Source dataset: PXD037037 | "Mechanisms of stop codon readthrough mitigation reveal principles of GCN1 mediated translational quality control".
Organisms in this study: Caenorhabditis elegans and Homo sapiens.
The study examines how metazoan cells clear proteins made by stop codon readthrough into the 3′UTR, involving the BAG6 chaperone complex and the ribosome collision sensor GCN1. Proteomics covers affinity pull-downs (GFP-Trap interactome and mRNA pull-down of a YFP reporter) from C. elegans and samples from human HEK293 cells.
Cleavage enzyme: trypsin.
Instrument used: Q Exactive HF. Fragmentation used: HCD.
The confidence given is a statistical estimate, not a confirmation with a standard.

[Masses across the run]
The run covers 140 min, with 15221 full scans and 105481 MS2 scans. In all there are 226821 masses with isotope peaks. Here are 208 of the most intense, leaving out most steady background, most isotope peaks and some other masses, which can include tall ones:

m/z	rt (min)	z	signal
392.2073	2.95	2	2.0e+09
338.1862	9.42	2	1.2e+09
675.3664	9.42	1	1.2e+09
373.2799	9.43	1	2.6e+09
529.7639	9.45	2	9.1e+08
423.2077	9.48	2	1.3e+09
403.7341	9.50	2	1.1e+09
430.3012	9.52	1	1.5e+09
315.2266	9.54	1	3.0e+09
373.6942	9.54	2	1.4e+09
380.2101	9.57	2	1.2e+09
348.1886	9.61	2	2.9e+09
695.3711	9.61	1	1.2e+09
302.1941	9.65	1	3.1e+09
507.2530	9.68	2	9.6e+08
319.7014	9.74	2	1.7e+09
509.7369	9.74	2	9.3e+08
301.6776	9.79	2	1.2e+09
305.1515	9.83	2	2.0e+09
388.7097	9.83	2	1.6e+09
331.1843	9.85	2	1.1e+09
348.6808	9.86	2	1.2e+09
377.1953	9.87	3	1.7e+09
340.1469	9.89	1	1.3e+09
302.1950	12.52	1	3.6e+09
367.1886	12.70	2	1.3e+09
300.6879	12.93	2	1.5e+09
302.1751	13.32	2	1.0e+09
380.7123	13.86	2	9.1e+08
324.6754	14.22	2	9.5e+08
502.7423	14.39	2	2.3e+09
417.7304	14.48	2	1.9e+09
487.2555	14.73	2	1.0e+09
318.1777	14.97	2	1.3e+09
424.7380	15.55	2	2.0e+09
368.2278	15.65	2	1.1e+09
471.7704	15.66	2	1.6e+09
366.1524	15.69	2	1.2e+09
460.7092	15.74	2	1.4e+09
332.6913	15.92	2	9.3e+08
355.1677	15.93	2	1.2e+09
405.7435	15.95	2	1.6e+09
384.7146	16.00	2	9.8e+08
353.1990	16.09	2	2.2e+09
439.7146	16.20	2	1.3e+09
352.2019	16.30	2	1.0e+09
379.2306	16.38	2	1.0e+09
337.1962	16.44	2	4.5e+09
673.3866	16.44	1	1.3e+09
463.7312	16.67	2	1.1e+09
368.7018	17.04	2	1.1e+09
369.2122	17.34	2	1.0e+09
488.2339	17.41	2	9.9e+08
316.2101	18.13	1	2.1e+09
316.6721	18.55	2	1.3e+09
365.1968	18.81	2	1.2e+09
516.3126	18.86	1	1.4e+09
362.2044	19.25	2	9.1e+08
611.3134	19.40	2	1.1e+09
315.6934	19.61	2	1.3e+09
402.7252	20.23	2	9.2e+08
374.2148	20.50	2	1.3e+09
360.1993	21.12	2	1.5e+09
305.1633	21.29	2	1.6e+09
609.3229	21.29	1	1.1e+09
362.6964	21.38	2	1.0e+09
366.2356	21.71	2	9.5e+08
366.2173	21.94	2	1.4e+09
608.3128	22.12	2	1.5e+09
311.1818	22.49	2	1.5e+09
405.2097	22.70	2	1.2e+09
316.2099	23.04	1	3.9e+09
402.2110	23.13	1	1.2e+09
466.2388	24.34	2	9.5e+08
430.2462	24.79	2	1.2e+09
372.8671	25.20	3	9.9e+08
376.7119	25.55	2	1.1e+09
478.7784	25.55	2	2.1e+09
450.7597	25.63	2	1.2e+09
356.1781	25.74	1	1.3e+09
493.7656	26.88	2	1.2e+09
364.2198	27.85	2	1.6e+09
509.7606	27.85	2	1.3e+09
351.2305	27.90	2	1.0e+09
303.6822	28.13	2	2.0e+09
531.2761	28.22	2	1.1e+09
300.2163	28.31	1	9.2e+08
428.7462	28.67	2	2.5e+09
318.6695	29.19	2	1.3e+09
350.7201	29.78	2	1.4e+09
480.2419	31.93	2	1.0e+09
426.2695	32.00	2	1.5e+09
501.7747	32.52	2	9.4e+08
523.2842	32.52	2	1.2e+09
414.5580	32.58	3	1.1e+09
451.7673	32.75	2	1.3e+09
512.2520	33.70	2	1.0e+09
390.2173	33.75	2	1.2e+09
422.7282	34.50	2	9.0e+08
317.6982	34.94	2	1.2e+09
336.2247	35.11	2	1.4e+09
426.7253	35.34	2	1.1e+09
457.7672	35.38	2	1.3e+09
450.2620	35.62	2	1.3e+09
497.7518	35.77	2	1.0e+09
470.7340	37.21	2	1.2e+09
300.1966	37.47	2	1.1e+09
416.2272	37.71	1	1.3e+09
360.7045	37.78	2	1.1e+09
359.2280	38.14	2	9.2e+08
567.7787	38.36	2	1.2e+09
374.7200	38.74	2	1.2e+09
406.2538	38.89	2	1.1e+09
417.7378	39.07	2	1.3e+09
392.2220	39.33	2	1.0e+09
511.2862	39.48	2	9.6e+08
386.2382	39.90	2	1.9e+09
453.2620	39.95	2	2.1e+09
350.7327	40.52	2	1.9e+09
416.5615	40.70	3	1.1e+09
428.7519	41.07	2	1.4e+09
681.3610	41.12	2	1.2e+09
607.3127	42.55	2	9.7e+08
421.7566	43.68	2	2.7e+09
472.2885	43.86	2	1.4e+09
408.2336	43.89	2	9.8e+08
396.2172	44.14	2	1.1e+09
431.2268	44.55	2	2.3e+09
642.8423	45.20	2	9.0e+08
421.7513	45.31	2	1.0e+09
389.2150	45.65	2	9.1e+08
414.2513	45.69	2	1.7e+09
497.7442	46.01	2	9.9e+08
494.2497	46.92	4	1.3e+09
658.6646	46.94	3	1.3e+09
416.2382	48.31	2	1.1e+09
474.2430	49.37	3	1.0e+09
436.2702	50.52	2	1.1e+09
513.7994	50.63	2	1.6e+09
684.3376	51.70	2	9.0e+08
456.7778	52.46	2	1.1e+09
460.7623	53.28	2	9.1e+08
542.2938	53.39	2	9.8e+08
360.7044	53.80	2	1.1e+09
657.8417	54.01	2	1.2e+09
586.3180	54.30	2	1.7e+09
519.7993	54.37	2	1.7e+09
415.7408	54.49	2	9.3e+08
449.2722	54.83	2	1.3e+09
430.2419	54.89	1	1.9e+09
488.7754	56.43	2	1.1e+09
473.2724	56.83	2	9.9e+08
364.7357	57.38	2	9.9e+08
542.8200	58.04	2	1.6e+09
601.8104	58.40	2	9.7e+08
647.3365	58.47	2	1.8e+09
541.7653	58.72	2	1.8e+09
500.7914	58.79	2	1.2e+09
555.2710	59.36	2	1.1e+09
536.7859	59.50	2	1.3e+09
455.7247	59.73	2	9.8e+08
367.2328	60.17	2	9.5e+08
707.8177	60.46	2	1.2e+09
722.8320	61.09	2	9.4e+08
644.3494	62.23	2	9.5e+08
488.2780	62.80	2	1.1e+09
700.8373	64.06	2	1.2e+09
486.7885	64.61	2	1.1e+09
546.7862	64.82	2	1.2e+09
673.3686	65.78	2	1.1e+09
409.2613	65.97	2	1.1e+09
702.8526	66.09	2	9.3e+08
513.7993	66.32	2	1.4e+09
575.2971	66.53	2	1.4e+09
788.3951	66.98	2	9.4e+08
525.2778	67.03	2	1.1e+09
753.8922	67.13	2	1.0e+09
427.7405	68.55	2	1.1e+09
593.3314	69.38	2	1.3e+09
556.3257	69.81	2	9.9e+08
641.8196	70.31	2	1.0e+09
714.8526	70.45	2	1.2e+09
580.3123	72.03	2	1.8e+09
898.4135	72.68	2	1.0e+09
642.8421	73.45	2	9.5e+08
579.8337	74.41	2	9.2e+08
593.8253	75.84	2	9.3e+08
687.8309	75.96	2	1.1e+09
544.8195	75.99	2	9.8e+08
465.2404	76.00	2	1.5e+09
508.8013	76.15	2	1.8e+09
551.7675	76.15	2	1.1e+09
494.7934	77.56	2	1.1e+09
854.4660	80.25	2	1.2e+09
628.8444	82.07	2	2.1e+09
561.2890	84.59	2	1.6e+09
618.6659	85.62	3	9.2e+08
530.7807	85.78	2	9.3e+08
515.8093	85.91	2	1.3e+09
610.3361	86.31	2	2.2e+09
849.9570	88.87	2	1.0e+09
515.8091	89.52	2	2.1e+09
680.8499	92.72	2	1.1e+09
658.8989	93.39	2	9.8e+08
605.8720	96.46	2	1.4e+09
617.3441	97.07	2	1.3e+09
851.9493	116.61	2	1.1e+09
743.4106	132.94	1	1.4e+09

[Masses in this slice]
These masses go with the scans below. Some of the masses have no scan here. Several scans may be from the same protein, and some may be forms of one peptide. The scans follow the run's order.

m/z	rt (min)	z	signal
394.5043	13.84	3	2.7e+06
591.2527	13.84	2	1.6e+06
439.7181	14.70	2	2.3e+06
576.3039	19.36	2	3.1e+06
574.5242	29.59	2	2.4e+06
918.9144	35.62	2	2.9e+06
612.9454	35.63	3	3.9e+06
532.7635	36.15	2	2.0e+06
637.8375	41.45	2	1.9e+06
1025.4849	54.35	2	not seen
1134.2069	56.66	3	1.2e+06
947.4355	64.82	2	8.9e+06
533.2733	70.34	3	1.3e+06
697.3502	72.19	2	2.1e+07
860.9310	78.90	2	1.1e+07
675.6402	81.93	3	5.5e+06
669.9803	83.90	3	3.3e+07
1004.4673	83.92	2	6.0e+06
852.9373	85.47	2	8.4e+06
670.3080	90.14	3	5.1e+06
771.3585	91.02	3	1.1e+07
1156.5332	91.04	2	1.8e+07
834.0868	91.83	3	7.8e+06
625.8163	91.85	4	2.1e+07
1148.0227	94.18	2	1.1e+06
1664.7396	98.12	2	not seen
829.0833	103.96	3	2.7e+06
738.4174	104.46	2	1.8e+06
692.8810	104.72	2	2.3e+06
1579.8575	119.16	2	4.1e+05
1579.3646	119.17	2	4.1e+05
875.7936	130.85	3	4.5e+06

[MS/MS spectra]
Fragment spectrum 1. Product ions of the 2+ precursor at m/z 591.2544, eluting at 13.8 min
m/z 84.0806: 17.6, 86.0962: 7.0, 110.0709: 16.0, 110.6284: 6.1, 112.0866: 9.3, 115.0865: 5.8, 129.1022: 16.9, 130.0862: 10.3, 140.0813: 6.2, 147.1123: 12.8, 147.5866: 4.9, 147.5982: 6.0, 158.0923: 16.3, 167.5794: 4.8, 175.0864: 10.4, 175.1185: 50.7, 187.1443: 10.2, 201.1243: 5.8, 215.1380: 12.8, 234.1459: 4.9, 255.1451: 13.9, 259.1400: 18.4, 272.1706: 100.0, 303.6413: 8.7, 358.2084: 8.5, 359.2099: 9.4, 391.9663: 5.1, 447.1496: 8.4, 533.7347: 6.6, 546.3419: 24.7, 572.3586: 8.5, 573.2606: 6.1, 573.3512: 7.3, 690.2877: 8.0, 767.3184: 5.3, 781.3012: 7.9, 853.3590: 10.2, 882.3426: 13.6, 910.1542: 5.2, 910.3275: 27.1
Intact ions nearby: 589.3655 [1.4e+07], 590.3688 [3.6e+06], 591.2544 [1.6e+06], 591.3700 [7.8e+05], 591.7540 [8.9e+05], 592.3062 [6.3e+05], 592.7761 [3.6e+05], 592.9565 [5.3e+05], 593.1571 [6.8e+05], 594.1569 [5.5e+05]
Rank 1: DGRYC(+57.02)Q(+0.98)EPR
ID confidence: 99%
Peak annotations: 175.1185 y1, 272.1706 y2, 690.2877 y5, 853.3590 y6, 533.7347 y8++, 781.3012 b6, 910.3275 b7, 158.0923 y1-NH3, 255.1451 y2-NH3, 447.1496 b7-NH3++, 882.3426 a7, 112.0866 immonium R-NH3

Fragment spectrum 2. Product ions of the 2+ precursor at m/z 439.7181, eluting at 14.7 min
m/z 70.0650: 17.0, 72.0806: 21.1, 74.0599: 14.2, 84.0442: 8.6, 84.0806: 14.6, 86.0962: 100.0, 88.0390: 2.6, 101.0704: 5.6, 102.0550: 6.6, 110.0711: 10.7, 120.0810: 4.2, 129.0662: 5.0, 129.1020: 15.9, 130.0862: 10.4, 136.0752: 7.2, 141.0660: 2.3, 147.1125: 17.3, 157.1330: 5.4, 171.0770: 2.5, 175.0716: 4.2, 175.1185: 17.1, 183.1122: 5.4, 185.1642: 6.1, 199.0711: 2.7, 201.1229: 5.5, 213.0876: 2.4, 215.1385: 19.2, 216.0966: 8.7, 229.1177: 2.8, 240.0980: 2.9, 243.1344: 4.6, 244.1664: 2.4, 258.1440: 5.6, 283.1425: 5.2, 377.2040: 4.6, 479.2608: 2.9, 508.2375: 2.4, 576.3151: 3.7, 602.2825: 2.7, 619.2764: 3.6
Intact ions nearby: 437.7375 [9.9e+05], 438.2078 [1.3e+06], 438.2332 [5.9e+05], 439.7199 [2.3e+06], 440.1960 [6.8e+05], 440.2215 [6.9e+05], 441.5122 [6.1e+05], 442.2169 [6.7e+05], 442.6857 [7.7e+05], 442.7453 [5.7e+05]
Rank 1: TNSPGFQK
ID confidence: 75%
Not ruled out: LEQMTEK, 15%
Peak annotations (best match): 147.1125 y1, 479.2608 y4, 576.3151 y5, 216.0966 b2, 129.1020 y1-H2O, 130.0862 y1-NH3, 258.1440 y2-NH3, 199.0711 b2-NH3, 74.0599 a1, 70.0650 immonium P, 84.0442 immonium Q-NH3, 84.0806 immonium K-NH3, 101.0704 immonium Q, 120.0810 immonium F

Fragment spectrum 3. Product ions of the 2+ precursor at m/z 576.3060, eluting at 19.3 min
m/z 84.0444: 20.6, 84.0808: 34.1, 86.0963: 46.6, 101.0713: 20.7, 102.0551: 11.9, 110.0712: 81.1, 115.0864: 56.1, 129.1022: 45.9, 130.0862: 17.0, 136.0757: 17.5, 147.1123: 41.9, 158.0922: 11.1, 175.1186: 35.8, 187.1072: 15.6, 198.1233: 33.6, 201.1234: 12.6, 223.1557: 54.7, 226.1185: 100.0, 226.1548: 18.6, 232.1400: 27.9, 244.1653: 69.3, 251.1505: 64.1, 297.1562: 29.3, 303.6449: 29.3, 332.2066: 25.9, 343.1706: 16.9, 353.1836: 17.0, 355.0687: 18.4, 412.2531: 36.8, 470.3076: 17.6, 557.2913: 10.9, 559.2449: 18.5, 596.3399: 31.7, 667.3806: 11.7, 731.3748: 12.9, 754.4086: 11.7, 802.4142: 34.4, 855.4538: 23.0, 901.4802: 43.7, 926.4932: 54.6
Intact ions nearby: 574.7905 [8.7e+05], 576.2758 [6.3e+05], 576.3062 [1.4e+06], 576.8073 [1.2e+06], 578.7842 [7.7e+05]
Rank 1: PQATSAPSPAPK
ID confidence: 99%
Peak annotations: 147.1123 y1, 244.1653 y2, 412.2531 y4, 596.3399 y6, 667.3806 y7, 754.4086 y8, 855.4538 y9, 926.4932 y10, 226.1185 b2, 297.1562 b3, 129.1022 y1-H2O, 130.0862 y1-NH3, 226.1548 y2-H2O, 198.1233 a2, 353.1836 int(APSP), 84.0444 immonium Q-NH3, 84.0808 immonium K-NH3, 101.0713 immonium Q

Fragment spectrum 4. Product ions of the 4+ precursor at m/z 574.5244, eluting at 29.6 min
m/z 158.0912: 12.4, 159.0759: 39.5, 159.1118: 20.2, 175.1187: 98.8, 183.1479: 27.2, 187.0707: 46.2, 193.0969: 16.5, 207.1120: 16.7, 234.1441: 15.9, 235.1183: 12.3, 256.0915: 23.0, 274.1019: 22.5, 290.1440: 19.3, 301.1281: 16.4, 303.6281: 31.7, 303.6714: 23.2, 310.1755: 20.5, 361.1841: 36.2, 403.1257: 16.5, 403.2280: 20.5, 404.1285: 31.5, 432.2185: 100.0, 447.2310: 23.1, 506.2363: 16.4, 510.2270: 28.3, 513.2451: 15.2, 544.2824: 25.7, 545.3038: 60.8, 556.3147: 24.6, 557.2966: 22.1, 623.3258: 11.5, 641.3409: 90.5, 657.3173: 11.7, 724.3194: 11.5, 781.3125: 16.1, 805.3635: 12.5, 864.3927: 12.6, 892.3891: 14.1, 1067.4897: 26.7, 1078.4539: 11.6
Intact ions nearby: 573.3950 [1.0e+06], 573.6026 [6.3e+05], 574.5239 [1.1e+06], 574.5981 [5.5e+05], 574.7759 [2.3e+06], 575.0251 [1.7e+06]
Rank 1: IREEELC(+57.02)HHSSSSTPLAADR
ID confidence: 90%
Peak annotations: 175.1187 y1, 290.1440 y2, 361.1841 y3, 432.2185 y4, 545.3038 y5, 657.3173 b5, 1067.4897 b8, 158.0912 y1-NH3, 724.3194 b12-H2O++

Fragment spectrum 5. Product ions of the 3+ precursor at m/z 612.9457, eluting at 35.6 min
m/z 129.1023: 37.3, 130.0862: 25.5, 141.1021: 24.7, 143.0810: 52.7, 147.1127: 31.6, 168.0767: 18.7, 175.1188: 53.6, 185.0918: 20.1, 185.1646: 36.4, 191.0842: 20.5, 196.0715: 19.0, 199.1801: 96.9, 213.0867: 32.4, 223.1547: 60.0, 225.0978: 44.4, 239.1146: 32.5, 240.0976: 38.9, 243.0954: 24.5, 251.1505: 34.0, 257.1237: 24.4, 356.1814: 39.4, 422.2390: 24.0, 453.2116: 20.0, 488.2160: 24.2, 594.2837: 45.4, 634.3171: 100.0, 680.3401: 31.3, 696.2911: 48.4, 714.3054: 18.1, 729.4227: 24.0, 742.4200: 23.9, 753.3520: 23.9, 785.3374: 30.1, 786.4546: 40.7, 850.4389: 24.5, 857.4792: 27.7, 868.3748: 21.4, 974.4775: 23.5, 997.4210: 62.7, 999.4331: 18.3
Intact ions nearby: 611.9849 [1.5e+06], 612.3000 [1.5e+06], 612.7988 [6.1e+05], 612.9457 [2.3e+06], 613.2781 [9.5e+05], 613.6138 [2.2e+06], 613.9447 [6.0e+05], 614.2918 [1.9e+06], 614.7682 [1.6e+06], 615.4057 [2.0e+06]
Rank 1: HSLN(+0.98)SSSASTTEPDFQK
ID confidence: 85%
Not ruled out: something unlisted, 15%
Peak annotations: 147.1127 y1, 422.2390 y3, 634.3171 y5, 225.0978 b2, 453.2116 b4, 714.3054 b7, 785.3374 b8, 129.1023 y1-H2O, 130.0862 y1-NH3, 696.2911 b7-H2O, 488.2160 int(PDFQ)

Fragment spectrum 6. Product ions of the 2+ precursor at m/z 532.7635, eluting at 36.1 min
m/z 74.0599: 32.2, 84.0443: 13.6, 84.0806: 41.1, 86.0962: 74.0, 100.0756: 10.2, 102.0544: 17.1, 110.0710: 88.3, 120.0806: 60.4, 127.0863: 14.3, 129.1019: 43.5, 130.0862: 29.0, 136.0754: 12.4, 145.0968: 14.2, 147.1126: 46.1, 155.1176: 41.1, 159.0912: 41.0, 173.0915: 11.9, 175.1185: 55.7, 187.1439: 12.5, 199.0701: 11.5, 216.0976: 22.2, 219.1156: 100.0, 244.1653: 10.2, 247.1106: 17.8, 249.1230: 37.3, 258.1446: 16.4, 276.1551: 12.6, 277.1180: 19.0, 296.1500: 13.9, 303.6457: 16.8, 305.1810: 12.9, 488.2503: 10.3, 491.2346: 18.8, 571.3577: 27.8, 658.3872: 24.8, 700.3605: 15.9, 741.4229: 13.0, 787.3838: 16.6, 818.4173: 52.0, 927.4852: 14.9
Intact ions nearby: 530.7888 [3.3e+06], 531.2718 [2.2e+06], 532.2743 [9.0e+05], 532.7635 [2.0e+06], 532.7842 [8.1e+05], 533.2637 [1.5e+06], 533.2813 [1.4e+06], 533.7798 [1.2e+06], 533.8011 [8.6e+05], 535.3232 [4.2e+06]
Rank 1: M(+15.99)VC(+57.02)SPVTVR
ID confidence: 99%
Peak annotations: 175.1185 y1, 571.3577 y5, 658.3872 y6, 818.4173 y7, 247.1106 b2, 219.1156 a2, 74.0599 immonium T

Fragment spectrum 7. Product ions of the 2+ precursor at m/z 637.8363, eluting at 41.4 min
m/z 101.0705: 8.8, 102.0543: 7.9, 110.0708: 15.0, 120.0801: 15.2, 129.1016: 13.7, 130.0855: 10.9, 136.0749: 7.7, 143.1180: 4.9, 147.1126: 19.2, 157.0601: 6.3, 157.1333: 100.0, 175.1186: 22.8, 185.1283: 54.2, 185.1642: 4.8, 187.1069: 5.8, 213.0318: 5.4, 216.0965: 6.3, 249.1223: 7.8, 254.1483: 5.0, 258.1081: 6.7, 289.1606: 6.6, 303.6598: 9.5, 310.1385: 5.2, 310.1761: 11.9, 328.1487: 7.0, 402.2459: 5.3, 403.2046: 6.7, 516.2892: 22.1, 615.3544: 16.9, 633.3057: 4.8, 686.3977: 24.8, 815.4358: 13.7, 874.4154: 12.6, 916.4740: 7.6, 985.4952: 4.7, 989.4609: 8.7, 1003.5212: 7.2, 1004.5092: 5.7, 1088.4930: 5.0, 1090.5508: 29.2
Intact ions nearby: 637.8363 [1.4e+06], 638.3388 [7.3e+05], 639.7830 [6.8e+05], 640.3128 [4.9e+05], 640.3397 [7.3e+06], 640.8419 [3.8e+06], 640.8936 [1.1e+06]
Rank 1: AISSTEAVLNNR
ID confidence: 99%
Peak annotations: 175.1186 y1, 289.1606 y2, 403.2046 y3, 516.2892 y4, 615.3544 y5, 686.3977 y6, 815.4358 y7, 916.4740 y8, 1003.5212 y9, 1090.5508 y10, 185.1283 b2, 985.4952 y9-H2O, 254.1483 b3-H2O, 157.1333 a2, 102.0543 immonium E

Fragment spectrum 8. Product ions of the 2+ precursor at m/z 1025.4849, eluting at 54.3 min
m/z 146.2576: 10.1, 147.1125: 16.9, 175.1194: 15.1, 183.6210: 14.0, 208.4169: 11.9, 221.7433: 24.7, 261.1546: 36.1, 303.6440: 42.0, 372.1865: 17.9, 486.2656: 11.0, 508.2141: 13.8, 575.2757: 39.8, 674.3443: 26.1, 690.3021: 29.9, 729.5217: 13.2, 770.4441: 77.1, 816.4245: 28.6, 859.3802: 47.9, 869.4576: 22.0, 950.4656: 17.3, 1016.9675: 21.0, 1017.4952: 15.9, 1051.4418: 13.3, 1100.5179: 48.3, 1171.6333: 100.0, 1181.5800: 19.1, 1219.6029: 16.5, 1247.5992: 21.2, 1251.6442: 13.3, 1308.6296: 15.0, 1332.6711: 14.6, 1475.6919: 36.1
Rank 1: RTVEEEDQIFLDGQENK
ID confidence: 99%
Peak annotations: 147.1125 y1, 261.1546 y2, 575.2757 y5, 690.3021 y6, 486.2656 b4, 859.3802 b7, 1100.5179 b9, 1475.6919 b12, 372.1865 y3-H2O, 1016.9675 p-NH3++

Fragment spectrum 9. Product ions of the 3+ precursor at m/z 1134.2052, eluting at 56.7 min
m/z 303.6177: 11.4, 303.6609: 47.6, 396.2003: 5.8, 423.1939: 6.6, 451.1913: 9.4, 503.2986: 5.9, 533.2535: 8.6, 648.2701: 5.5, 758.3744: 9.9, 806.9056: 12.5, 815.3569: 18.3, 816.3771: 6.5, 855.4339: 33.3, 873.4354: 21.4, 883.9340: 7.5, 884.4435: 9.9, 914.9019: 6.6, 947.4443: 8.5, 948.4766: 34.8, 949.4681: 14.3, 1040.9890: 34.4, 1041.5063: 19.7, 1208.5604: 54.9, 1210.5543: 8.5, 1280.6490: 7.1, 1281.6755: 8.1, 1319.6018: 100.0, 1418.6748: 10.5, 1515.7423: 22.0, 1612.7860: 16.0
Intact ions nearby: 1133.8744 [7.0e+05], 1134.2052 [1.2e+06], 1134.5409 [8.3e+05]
Rank 1: HSSLELGRGTQEGYPGGRPTC(+57.02)AVN(+0.98)TKAEDPGR picked at isotope +2
ID confidence: 50%
Not ruled out: HSSLELGRGTQ(+0.98)EGYPGGRPTC(+57.02)AVNTKAEDPGR picked at isotope +2, 5%; something unlisted, 45%
Peak annotations (best match): 873.4354 y8, 1515.7423 b14, 758.3744 b14++, 1612.7860 b15, 855.4339 y8-H2O

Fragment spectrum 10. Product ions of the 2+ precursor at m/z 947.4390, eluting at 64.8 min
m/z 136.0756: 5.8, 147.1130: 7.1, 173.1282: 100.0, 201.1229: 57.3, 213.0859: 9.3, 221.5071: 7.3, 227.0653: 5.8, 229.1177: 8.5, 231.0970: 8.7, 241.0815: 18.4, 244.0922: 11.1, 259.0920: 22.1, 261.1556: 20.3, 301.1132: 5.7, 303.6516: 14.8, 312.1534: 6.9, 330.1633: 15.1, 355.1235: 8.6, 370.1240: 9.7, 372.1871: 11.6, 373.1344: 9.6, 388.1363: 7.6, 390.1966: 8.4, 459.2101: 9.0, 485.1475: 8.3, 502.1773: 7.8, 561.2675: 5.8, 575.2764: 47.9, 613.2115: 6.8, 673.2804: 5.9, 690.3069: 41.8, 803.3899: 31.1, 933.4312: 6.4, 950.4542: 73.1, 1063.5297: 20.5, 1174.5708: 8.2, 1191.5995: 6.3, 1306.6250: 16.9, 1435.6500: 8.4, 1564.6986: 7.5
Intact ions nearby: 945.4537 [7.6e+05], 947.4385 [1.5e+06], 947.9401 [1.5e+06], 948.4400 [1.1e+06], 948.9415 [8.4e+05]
Relative to scan 8, the neutral mass is about 156.09 Da lighter. The peaks in common include that scan's y1, y2, y5 and y6.
Rank 1: TVEEEDQIFLDGQENK
ID confidence: 99%
Peak annotations: 147.1130 y1, 261.1556 y2, 390.1966 y3, 575.2764 y5, 690.3069 y6, 803.3899 y7, 950.4542 y8, 1063.5297 y9, 1191.5995 y10, 1306.6250 y11, 1435.6500 y12, 1564.6986 y13, 201.1229 b2, 330.1633 b3, 459.2101 b4, 372.1871 y3-H2O, 673.2804 y6-NH3, 933.4312 y8-NH3, 1174.5708 y10-NH3, 312.1534 b3-H2O, 173.1282 a2, 229.1177 int(VE), 231.0970 int(EE-CO), 241.0815 int(EE-H2O), 244.0922 int(DQ), 259.0920 int(EE), 301.1132 int(DGQ), 355.1235 int(EDQ-H2O), 370.1240 int(EEE-H2O), 373.1344 int(EDQ), 388.1363 int(EEE), 502.1773 int(EEDQ)

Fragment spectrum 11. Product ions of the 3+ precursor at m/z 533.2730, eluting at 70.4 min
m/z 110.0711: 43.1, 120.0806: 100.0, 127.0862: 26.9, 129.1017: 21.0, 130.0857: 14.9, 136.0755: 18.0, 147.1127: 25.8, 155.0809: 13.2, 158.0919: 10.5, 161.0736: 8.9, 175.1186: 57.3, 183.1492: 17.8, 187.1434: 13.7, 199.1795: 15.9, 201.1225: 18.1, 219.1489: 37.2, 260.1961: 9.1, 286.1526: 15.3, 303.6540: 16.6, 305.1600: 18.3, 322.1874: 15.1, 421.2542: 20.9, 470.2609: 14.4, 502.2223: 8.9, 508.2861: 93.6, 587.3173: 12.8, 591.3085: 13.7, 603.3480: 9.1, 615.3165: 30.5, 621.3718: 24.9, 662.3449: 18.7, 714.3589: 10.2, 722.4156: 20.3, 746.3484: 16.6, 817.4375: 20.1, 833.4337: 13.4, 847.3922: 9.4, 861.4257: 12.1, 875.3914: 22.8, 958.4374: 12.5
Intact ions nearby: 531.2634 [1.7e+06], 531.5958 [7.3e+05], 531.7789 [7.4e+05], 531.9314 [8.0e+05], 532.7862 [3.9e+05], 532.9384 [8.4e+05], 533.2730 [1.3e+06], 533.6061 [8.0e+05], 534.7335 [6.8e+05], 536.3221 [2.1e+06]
Rank 1: none found

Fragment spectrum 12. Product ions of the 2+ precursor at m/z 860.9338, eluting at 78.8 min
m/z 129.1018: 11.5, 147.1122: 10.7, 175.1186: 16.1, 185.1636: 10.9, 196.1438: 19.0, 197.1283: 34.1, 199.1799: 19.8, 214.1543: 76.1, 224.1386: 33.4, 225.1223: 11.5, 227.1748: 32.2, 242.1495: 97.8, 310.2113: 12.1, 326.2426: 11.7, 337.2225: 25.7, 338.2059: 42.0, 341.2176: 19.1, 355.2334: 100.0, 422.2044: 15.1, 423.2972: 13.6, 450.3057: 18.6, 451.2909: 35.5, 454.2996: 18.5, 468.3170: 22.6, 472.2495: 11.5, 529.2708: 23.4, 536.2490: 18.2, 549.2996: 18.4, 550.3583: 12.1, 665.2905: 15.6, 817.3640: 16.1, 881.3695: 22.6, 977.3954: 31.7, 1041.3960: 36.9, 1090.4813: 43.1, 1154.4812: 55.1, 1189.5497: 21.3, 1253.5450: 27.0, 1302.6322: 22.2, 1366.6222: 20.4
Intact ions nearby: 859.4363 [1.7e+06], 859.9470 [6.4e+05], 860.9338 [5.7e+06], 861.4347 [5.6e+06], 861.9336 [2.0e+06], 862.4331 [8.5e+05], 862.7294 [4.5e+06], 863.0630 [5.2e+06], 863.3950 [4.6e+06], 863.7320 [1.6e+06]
Rank 1: QLILVLC(+57.02)SEENM(+15.99)QK
ID confidence: 99%
Peak annotations: 147.1122 y1, 422.2044 y3, 536.2490 y4, 665.2905 y5, 881.3695 y7, 1041.3960 y8, 1154.4812 y9, 1253.5450 y10, 1366.6222 y11, 242.1495 b2, 355.2334 b3, 468.3170 b4, 129.1018 y1-H2O, 472.2495 y4-CH4SO, 817.3640 y7-CH4SO, 977.3954 y8-CH4SO, 1090.4813 y9-CH4SO, 1189.5497 y10-CH4SO, 1302.6322 y11-CH4SO, 224.1386 b2-H2O, 225.1223 b2-NH3, 337.2225 b3-H2O, 338.2059 b3-NH3, 450.3057 b4-H2O, 451.2909 b4-NH3, 550.3583 b5-NH3, 214.1543 a2, 199.1799 int(LI-CO), 227.1748 int(LI), 326.2426 int(ILV)

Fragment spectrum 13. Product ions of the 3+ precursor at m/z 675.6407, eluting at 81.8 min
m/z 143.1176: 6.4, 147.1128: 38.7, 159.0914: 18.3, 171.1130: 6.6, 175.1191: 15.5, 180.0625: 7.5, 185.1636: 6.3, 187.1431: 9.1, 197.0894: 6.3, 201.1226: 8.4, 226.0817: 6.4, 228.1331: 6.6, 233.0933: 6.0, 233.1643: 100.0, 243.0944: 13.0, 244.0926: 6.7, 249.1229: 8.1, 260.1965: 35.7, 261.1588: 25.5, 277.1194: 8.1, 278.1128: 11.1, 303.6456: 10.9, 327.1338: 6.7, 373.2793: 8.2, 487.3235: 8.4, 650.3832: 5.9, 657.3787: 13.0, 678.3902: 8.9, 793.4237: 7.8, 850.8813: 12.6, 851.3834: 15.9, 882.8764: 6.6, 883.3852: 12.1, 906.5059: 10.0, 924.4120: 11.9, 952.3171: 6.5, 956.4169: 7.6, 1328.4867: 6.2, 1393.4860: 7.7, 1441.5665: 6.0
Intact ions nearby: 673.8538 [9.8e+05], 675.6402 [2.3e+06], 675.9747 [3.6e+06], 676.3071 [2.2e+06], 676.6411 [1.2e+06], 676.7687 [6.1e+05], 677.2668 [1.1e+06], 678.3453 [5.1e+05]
Rank 1: LFEC(+57.02)DRDQ(+0.98)M(+15.99)YYNLLK
ID confidence: 70%
Not ruled out: LFEC(+57.02)DR(+0.98)DQM(+15.99)YYNLLK, 20%
Peak annotations (best match): 147.1128 y1, 260.1965 y2, 373.2793 y3, 187.1431 y3++, 487.3235 y4, 650.3832 y5, 882.8764 y13++, 956.4169 y14++, 261.1588 b2, 850.8813 y13-CH4SO++, 924.4120 y14-CH4SO++, 233.1643 a2, 228.1331 int(NL), 249.1229 int(FE-CO), 277.1194 int(FE), 278.1128 int(YN), 327.1338 int(YY), 851.3834 y13-CH4SO++ iso1, 883.3852 y13++ iso1

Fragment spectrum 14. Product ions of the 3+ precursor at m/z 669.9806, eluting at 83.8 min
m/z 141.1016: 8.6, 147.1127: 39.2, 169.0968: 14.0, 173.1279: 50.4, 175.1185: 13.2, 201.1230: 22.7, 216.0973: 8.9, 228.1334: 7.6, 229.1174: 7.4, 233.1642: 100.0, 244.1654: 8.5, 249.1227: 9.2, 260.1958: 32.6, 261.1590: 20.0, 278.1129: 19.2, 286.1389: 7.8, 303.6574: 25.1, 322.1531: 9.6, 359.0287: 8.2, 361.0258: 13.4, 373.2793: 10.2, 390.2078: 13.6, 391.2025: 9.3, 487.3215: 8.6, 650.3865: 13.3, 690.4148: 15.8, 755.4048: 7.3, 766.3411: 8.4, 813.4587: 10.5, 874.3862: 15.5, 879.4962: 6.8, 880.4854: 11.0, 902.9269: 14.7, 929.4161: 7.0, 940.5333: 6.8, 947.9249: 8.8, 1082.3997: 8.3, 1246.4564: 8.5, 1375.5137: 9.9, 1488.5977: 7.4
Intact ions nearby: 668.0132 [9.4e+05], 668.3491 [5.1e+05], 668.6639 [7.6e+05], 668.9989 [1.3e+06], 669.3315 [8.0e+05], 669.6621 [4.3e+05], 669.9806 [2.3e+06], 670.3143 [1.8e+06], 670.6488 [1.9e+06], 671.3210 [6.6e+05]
Rank 1: LFEC(+57.02)DRDQMYYNLLK
ID confidence: 99%
Peak annotations: 147.1127 y1, 260.1958 y2, 373.2793 y3, 487.3215 y4, 244.1654 y4++, 650.3865 y5, 813.4587 y6, 874.3862 y13++, 947.9249 y14++, 261.1590 b2, 390.2078 b3, 233.1642 a2, 228.1334 int(NL), 278.1129 int(YN)

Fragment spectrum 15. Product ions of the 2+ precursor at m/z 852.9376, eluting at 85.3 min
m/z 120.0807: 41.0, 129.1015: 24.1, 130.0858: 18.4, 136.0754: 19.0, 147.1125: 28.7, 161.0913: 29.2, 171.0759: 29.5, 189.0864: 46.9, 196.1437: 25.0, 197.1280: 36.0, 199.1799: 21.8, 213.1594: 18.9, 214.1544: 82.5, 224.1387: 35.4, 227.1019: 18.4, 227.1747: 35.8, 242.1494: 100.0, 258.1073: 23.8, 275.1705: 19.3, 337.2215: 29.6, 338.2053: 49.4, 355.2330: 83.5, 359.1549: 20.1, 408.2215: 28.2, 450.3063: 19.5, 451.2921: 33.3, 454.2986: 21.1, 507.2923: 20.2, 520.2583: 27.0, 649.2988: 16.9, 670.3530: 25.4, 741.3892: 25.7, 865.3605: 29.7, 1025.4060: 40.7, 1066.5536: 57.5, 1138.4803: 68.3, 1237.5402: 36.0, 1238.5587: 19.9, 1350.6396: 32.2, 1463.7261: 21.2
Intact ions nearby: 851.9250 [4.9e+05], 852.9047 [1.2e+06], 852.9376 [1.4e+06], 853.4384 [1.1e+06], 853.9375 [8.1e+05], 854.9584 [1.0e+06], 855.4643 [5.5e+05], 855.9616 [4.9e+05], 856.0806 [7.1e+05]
Relative to scan 12, this peptide measures about 15.99 Da lighter. Shared peaks include that scan's b2, b3 and y1. Moved by the same mass: that scan's y4 to 520.2583, y5 to 649.2988, y7 to 865.3605, y8 to 1025.4060, y9 to 1138.4803.
Rank 1: QLILVLC(+57.02)SEENMQK
ID confidence: 99%
Peak annotations: 147.1125 y1, 275.1705 y2, 520.2583 y4, 649.2988 y5, 865.3605 y7, 1025.4060 y8, 1138.4803 y9, 1237.5402 y10, 1350.6396 y11, 1463.7261 y12, 242.1494 b2, 355.2330 b3, 129.1015 y1-H2O, 130.0858 y1-NH3, 224.1387 b2-H2O, 337.2215 b3-H2O, 338.2053 b3-NH3, 450.3063 b4-H2O, 451.2921 b4-NH3, 214.1544 a2, 199.1799 int(LI-CO), 213.1594 int(LV), 227.1747 int(LI)

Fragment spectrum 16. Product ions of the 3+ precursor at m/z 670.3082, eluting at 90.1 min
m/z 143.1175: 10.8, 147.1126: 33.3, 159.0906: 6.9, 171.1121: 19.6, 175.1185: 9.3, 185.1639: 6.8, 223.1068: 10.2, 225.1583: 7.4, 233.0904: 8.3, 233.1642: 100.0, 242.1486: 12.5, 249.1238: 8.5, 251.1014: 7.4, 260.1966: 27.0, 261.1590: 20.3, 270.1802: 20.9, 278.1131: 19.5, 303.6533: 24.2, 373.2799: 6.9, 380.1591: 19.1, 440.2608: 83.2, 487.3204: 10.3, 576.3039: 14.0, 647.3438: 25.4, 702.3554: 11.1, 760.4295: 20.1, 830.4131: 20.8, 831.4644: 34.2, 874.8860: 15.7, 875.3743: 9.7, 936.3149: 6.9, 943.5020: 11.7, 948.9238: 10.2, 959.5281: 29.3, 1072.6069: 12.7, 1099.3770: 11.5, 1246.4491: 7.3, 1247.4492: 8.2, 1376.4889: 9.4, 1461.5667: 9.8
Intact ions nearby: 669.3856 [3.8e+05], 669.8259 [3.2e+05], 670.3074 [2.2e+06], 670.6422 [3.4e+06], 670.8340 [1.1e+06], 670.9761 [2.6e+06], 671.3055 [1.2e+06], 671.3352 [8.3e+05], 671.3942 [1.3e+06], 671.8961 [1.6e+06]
Against scan 14, the neutral mass is about 0.98 Da heavier. The peaks in common include scan 14's b2, y1, y2, y3 and y4. Shifted by that mass, divided by the ion's charge: that scan's y13++ to 874.8860.
Rank 1: LFEC(+57.02)DRDQ(+0.98)MYYNLLK
ID confidence: 55%
Not ruled out: LFEC(+57.02)DR(+0.98)DQMYYNLLK, 10%; LFEC(+57.02)DRDQMYYN(+0.98)LLK, 10%; something unlisted, 25%
Peak annotations (best match): 147.1126 y1, 260.1966 y2, 373.2799 y3, 487.3204 y4, 874.8860 y13++, 261.1590 b2, 233.1642 a2

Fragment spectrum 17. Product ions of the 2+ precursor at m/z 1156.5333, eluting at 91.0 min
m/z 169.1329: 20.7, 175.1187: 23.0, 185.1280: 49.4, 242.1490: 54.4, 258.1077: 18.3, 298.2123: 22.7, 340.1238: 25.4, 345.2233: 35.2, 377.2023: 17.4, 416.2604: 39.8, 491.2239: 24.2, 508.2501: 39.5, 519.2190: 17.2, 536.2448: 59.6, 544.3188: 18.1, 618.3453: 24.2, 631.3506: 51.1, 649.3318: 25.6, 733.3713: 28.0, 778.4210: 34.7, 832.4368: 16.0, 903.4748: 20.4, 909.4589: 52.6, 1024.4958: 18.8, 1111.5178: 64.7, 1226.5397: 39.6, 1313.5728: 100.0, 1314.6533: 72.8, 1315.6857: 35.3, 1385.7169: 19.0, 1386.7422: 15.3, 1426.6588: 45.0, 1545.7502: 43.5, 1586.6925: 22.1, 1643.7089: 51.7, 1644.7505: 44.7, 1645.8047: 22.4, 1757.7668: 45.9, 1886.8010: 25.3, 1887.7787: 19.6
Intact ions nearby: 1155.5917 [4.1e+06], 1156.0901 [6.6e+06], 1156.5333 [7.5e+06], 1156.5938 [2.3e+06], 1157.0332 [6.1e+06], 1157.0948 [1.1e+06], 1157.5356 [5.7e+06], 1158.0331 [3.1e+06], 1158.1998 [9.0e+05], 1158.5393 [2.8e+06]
Rank 1: AILQENGC(+57.02)LSDSDMFSQAGLR
ID confidence: 99%
Peak annotations: 175.1187 y1, 345.2233 y3, 416.2604 y4, 544.3188 y5, 631.3506 y6, 778.4210 y7, 909.4589 y8, 1111.5178 y10, 1226.5397 y11, 1313.5728 y12, 1426.6588 y13, 1586.6925 y14, 1643.7089 y15, 1757.7668 y16, 1886.8010 y17, 185.1280 b2, 298.2123 b3, 242.1490 int(LQ), 258.1077 int(QE)

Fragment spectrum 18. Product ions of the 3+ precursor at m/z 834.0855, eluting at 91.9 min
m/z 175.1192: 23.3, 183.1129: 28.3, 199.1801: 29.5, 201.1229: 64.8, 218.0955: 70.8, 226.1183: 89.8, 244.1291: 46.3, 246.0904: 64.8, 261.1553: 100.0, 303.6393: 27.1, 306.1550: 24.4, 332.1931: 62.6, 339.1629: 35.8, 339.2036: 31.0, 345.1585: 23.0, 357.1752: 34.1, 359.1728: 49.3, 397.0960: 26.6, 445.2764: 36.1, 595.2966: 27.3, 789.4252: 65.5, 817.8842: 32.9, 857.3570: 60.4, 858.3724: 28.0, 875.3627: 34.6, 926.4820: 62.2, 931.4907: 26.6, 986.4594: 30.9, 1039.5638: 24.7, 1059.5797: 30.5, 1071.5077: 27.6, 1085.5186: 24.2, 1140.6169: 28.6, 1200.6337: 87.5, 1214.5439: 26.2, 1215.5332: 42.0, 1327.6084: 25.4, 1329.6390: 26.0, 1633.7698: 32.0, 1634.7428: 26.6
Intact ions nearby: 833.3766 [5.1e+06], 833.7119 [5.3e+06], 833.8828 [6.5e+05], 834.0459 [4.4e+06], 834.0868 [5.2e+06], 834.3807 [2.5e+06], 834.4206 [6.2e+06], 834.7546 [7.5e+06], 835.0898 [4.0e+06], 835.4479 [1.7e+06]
Rank 1: EVQM(+15.99)HSFPLQFTLHC(+57.02)ALLANK
ID confidence: 99%
Peak annotations: 261.1553 y2, 332.1931 y3, 445.2764 y4, 789.4252 y7, 926.4820 y8, 1039.5638 y9, 1140.6169 y10, 357.1752 b3, 875.3627 b7, 1085.5186 b9, 244.1291 y2-NH3, 339.1629 b3-H2O, 857.3570 b7-H2O, 201.1229 a2, 339.2036 int(PLQ), 345.1585 int(C(+57.02)AL)

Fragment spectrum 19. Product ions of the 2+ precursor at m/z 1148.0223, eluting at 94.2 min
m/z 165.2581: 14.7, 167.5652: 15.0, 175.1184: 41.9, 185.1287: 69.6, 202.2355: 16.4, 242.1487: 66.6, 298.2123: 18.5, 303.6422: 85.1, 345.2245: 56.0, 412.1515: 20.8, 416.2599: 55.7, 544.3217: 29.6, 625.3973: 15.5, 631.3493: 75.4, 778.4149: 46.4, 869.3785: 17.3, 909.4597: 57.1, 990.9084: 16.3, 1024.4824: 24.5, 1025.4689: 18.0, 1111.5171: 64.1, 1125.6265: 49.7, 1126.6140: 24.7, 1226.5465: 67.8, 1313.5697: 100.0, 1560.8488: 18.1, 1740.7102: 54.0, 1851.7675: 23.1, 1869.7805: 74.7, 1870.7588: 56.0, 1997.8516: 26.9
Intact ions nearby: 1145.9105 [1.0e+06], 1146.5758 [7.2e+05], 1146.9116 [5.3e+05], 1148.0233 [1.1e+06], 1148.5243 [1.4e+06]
Relative to scan 17, the neutral mass is about 17.02 Da lighter. Shared peaks include that scan's y4, y5, y6, y7, y8, y10, y11 and y12. Moved by the same mass: that scan's y16 to 1740.7102, y17 to 1869.7805.
Rank 1: AILQEN(-17.03)GC(+57.02)LSDSDMFSQAGLR
ID confidence: 70%
Not ruled out: something unlisted, 30%
Peak annotations: 175.1184 y1, 345.2245 y3, 416.2599 y4, 544.3217 y5, 631.3493 y6, 778.4149 y7, 909.4597 y8, 1024.4824 y9, 1111.5171 y10, 1226.5465 y11, 1313.5697 y12, 1740.7102 y16, 1869.7805 y17, 1997.8516 y18, 185.1287 b2, 298.2123 b3, 869.3785 b8, 1851.7675 y17-H2O, 990.9084 y18-NH3++, 242.1487 int(LQ)

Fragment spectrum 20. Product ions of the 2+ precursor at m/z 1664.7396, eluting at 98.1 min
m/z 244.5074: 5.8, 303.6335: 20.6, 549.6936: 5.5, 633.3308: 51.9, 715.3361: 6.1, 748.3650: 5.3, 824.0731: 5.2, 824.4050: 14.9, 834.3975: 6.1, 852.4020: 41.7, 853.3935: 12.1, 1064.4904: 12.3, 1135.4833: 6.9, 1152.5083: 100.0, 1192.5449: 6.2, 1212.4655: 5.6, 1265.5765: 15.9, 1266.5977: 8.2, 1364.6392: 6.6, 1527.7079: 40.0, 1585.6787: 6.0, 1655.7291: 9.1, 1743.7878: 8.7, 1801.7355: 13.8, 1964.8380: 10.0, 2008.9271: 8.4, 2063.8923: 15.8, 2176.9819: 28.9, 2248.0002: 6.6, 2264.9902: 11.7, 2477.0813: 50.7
Rank 1: GMQELGVHPDQETYTDYVIPC(+57.02)FDSVNSAR
ID confidence: 90%
Peak annotations: 633.3308 y6, 748.3650 y7, 1152.5083 y10, 1265.5765 y11, 1364.6392 y12, 1527.7079 y13, 1743.7878 y15, 2264.9902 y19, 2477.0813 y21, 715.3361 b7, 852.4020 b8, 1064.4904 b10, 1192.5449 b11, 1585.6787 b14, 1801.7355 b16, 1964.8380 b17, 2063.8923 b18, 2176.9819 b19, 1135.4833 y10-NH3, 2248.0002 y19-NH3, 834.3975 b8-H2O, 824.4050 a8, 1655.7291 p-H2O++

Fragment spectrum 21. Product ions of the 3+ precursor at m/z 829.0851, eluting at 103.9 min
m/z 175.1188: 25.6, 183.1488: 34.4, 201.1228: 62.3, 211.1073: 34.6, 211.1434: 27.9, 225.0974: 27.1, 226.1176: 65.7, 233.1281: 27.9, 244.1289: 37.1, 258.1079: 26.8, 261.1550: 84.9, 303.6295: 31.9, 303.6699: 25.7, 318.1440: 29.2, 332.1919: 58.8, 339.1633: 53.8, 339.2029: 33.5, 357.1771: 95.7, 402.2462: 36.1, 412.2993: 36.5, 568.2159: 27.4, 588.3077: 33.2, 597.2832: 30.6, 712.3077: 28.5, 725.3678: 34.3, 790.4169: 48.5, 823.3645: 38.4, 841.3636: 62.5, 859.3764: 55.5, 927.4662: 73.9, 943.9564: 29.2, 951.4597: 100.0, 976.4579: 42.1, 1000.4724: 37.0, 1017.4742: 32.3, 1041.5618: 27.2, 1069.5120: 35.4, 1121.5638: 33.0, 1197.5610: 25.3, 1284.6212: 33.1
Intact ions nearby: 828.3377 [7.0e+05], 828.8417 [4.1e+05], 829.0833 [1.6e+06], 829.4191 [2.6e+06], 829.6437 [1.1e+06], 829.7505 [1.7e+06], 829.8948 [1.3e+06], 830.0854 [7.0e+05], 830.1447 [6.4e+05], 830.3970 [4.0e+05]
Rank 1: unassigned

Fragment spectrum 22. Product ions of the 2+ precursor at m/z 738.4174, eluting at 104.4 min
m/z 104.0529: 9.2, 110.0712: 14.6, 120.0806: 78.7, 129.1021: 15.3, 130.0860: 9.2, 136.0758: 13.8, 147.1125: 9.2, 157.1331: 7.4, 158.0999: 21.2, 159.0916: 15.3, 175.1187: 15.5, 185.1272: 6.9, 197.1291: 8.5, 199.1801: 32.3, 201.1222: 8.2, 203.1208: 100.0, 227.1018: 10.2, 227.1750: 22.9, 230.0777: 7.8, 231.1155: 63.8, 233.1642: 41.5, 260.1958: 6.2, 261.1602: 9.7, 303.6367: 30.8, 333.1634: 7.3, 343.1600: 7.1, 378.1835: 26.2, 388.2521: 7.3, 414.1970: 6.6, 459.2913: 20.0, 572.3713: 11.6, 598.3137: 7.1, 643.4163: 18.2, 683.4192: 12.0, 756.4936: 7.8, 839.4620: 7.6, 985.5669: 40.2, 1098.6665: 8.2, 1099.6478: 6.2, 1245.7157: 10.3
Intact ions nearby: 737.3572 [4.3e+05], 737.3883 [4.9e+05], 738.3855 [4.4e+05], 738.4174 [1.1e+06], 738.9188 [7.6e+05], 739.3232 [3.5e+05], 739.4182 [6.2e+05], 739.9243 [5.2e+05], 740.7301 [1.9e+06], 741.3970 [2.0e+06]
Rank 1: MVFINN(+0.98)IALAQIK
ID confidence: 55%
Not ruled out: MVFIN(+0.98)NIALAQIK, 40%
Peak annotations (best match): 147.1125 y1, 260.1958 y2, 388.2521 y3, 459.2913 y4, 572.3713 y5, 643.4163 y6, 756.4936 y7, 985.5669 y9, 1245.7157 y11, 231.1155 b2, 378.1835 b3, 129.1021 y1-H2O, 130.0860 y1-NH3, 203.1208 a2, 157.1331 int(IA-CO), 185.1272 int(IA), 230.0777 int(NN(+0.98)), 233.1642 int(FI-CO), 261.1602 int(FI), 343.1600 int(INN(+0.98)), 414.1970 int(NN(+0.98)IA), 104.0529 immonium M, 120.0806 immonium F

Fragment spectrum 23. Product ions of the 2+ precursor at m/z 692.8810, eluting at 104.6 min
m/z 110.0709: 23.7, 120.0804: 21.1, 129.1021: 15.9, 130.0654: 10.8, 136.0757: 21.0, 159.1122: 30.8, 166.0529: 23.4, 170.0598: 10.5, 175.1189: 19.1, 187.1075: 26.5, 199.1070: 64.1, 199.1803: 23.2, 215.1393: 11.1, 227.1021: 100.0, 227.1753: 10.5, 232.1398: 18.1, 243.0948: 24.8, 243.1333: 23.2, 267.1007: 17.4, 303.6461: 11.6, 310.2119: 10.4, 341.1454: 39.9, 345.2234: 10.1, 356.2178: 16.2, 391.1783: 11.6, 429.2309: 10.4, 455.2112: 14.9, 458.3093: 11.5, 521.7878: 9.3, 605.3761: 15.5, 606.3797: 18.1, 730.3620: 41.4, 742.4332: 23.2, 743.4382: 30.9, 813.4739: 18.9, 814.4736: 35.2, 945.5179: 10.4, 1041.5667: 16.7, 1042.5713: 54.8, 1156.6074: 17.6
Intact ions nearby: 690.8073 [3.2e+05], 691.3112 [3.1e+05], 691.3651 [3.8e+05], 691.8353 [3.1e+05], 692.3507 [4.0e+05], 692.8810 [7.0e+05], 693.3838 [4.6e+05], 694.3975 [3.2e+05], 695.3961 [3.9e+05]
Rank 1: unknown

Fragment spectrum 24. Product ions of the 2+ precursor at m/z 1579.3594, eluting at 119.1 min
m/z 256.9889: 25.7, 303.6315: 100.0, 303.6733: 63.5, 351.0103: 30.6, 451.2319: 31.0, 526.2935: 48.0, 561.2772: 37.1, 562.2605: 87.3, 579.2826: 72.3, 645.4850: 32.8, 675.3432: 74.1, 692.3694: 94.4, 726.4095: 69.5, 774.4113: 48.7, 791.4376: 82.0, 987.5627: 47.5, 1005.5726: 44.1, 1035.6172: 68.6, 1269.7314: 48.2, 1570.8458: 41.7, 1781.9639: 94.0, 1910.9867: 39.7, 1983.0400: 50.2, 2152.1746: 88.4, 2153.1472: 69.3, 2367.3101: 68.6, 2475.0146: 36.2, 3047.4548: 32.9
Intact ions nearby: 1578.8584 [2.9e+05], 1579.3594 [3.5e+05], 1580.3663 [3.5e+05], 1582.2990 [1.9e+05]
Rank 1: QLHEAIVTLGLAEPSTNISFPLVTVHLEK picked at isotope +1
ID confidence: 25%
Not ruled out: QLHEAIVTLGLAEPSTN(+0.98)ISFPLVTVHLEK, 5%; something unlisted, 70%
Peak annotations (best match): 526.2935 y4, 726.4095 y6, 1035.6172 y9, 1269.7314 y11, 1781.9639 y16, 1910.9867 y17, 2152.1746 y20, 579.2826 b5, 692.3694 b6, 791.4376 b7, 1005.5726 b9, 561.2772 b5-H2O, 562.2605 b5-NH3, 675.3432 b6-NH3, 774.4113 b7-NH3, 987.5627 b9-H2O

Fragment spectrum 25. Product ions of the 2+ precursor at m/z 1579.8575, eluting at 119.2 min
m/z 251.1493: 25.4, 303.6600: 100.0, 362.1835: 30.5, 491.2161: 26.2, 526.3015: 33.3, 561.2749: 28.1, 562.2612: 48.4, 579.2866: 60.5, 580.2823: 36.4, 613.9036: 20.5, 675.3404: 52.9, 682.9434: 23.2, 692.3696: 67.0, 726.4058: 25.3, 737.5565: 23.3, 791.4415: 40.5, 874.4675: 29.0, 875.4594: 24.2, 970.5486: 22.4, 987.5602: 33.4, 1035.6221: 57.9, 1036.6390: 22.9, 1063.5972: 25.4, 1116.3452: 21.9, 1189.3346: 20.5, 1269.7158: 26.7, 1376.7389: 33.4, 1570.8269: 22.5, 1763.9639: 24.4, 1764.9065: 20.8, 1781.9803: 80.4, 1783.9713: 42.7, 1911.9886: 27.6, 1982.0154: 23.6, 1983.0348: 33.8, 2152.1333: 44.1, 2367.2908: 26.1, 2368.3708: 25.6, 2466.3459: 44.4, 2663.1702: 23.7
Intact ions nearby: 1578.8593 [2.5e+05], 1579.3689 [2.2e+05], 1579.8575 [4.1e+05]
Rank 1: QLHEAIVTLGLAEPSTNISFPLVTVHLEK picked at isotope +2
ID confidence: 50%
Not ruled out: QLHEAIVTLGLAEPSTN(+0.98)ISFPLVTVHLEK picked at isotope +1, 40%
Peak annotations (best match): 526.3015 y4, 726.4058 y6, 1035.6221 y9, 1269.7158 y11, 1781.9803 y16, 2152.1333 y20, 579.2866 b5, 692.3696 b6, 791.4415 b7, 1763.9639 y16-H2O, 362.1835 b3-NH3, 491.2161 b4-NH3, 561.2749 b5-H2O, 562.2612 b5-NH3, 675.3404 b6-NH3, 874.4675 b8-H2O, 875.4594 b8-NH3, 987.5602 b9-H2O, 251.1493 int(LH)

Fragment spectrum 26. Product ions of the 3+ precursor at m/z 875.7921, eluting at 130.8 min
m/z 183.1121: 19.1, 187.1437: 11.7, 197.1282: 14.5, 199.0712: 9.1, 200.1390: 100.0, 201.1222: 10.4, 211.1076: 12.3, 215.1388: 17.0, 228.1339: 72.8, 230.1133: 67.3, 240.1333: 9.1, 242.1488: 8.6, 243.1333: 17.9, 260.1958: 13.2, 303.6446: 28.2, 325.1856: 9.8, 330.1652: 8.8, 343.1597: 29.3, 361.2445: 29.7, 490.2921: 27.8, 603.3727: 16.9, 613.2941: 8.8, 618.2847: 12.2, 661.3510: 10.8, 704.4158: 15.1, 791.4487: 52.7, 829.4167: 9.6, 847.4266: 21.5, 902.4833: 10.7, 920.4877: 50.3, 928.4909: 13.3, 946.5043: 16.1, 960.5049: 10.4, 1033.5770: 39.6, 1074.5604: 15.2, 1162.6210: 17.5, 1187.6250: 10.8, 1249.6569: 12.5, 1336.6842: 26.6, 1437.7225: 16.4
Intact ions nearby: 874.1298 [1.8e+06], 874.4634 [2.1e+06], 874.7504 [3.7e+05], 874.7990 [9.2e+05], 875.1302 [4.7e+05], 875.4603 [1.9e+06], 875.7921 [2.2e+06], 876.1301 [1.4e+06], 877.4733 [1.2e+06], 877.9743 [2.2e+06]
Rank 1: NLDFQKTVQLTSSELESTLETLK picked at isotope +1
ID confidence: 99%
Peak annotations: 260.1958 y2, 361.2445 y3, 490.2921 y4, 603.3727 y5, 704.4158 y6, 791.4487 y7, 920.4877 y8, 1033.5770 y9, 1162.6210 y10, 1249.6569 y11, 1336.6842 y12, 1437.7225 y13, 228.1339 b2, 343.1597 b3, 618.2847 b5, 847.4266 b7, 946.5043 b8, 1074.5604 b9, 1187.6250 b10, 902.4833 y8-H2O, 211.1076 b2-NH3, 829.4167 b7-H2O, 928.4909 b8-H2O, 200.1390 a2, 183.1121 int(TV-H2O), 187.1437 int(LT-CO), 197.1282 int(LT-H2O), 201.1222 int(TV), 215.1388 int(LT), 242.1488 int(QL), 243.1333 int(EL), 330.1652 int(SEL)

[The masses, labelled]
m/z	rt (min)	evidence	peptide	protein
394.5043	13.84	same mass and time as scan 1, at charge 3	DGRYC(+57.02)Q(+0.98)EPR	LRPPRC
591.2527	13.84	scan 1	DGRYC(+57.02)Q(+0.98)EPR	LRPPRC
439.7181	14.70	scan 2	TNSPGFQK (uncertain)	RBM26, if the peptide is right
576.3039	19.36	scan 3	PQATSAPSPAPK	POM121 (or a close relative)
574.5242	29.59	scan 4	IREEELC(+57.02)HHSSSSTPLAADR	POM121
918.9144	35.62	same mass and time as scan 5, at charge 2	HSLN(+0.98)SSSASTTEPDFQK	LRPPRC
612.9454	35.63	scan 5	HSLN(+0.98)SSSASTTEPDFQK	LRPPRC
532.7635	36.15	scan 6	M(+15.99)VC(+57.02)SPVTVR	POM121 (or a close relative)
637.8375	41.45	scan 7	AISSTEAVLNNR	RBM26 (or a close relative)
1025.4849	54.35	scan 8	RTVEEEDQIFLDGQENK	POM121 (or a close relative)
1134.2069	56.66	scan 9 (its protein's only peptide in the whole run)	HSSLELGRGTQEGYPGGRPTC(+57.02)AVN(+0.98)TKAEDPGR picked at isotope +2 (uncertain)	SHROOM3, if the peptide is right (rests on one peptide)
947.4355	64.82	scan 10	TVEEEDQIFLDGQENK	POM121 (or a close relative)
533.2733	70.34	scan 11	unknown	-
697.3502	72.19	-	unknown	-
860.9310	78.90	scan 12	QLILVLC(+57.02)SEENM(+15.99)QK	LRPPRC
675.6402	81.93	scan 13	LFEC(+57.02)DRDQ(+0.98)M(+15.99)YYNLLK (site uncertain)	LRPPRC
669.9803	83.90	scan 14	LFEC(+57.02)DRDQMYYNLLK	LRPPRC
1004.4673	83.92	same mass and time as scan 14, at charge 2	LFEC(+57.02)DRDQMYYNLLK	LRPPRC
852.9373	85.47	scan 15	QLILVLC(+57.02)SEENMQK	LRPPRC
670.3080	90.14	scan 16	LFEC(+57.02)DRDQ(+0.98)MYYNLLK (uncertain)	LRPPRC, if the peptide is right
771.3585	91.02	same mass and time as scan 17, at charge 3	AILQENGC(+57.02)LSDSDMFSQAGLR	LRPPRC
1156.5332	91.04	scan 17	AILQENGC(+57.02)LSDSDMFSQAGLR	LRPPRC
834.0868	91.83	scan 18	EVQM(+15.99)HSFPLQFTLHC(+57.02)ALLANK	LRPPRC
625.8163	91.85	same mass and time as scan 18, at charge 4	EVQM(+15.99)HSFPLQFTLHC(+57.02)ALLANK	LRPPRC
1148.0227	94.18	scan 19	AILQEN(-17.03)GC(+57.02)LSDSDMFSQAGLR (uncertain)	LRPPRC, if the peptide is right
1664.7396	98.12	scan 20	GMQELGVHPDQETYTDYVIPC(+57.02)FDSVNSAR	LRPPRC
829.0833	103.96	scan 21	unknown	-
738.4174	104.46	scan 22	MVFINN(+0.98)IALAQIK (site uncertain)	LRPPRC
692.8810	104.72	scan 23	unknown	-
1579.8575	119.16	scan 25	QLHEAIVTLGLAEPSTNISFPLVTVHLEK picked at isotope +2 (uncertain)	LRPPRC
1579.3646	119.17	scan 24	QLHEAIVTLGLAEPSTNISFPLVTVHLEK picked at isotope +1 (only a guess)	LRPPRC, if the peptide is right
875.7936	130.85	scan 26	NLDFQKTVQLTSSELESTLETLK picked at isotope +1	LRPPRC

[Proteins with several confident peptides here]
- Scans 1, 5, 12, 13, 14, 15, 17, 18, 20, 22, 25 and 26: 10 peptides of Leucine-rich PPR motif-containing protein, mitochondrial (LRPPRC, P42704, Homo sapiens). These scans cover residues 399-419, 464-513, 567-575, 650-672, 684-697, 807-835, 949-963, 1021-1037 and 1177-1189 of its 1394 residues. Scans 16, 19 and 24 may belong here too.
- Scans 3, 4, 6, 8 and 10: 5 peptides of Nuclear envelope pore membrane protein POM 121 (POM121, Q96HA1, Homo sapiens). These scans cover residues 266-274, 323-339, 455-474 and 690-701 of its 1249 residues. 4 of the peptides could also come from a close relative.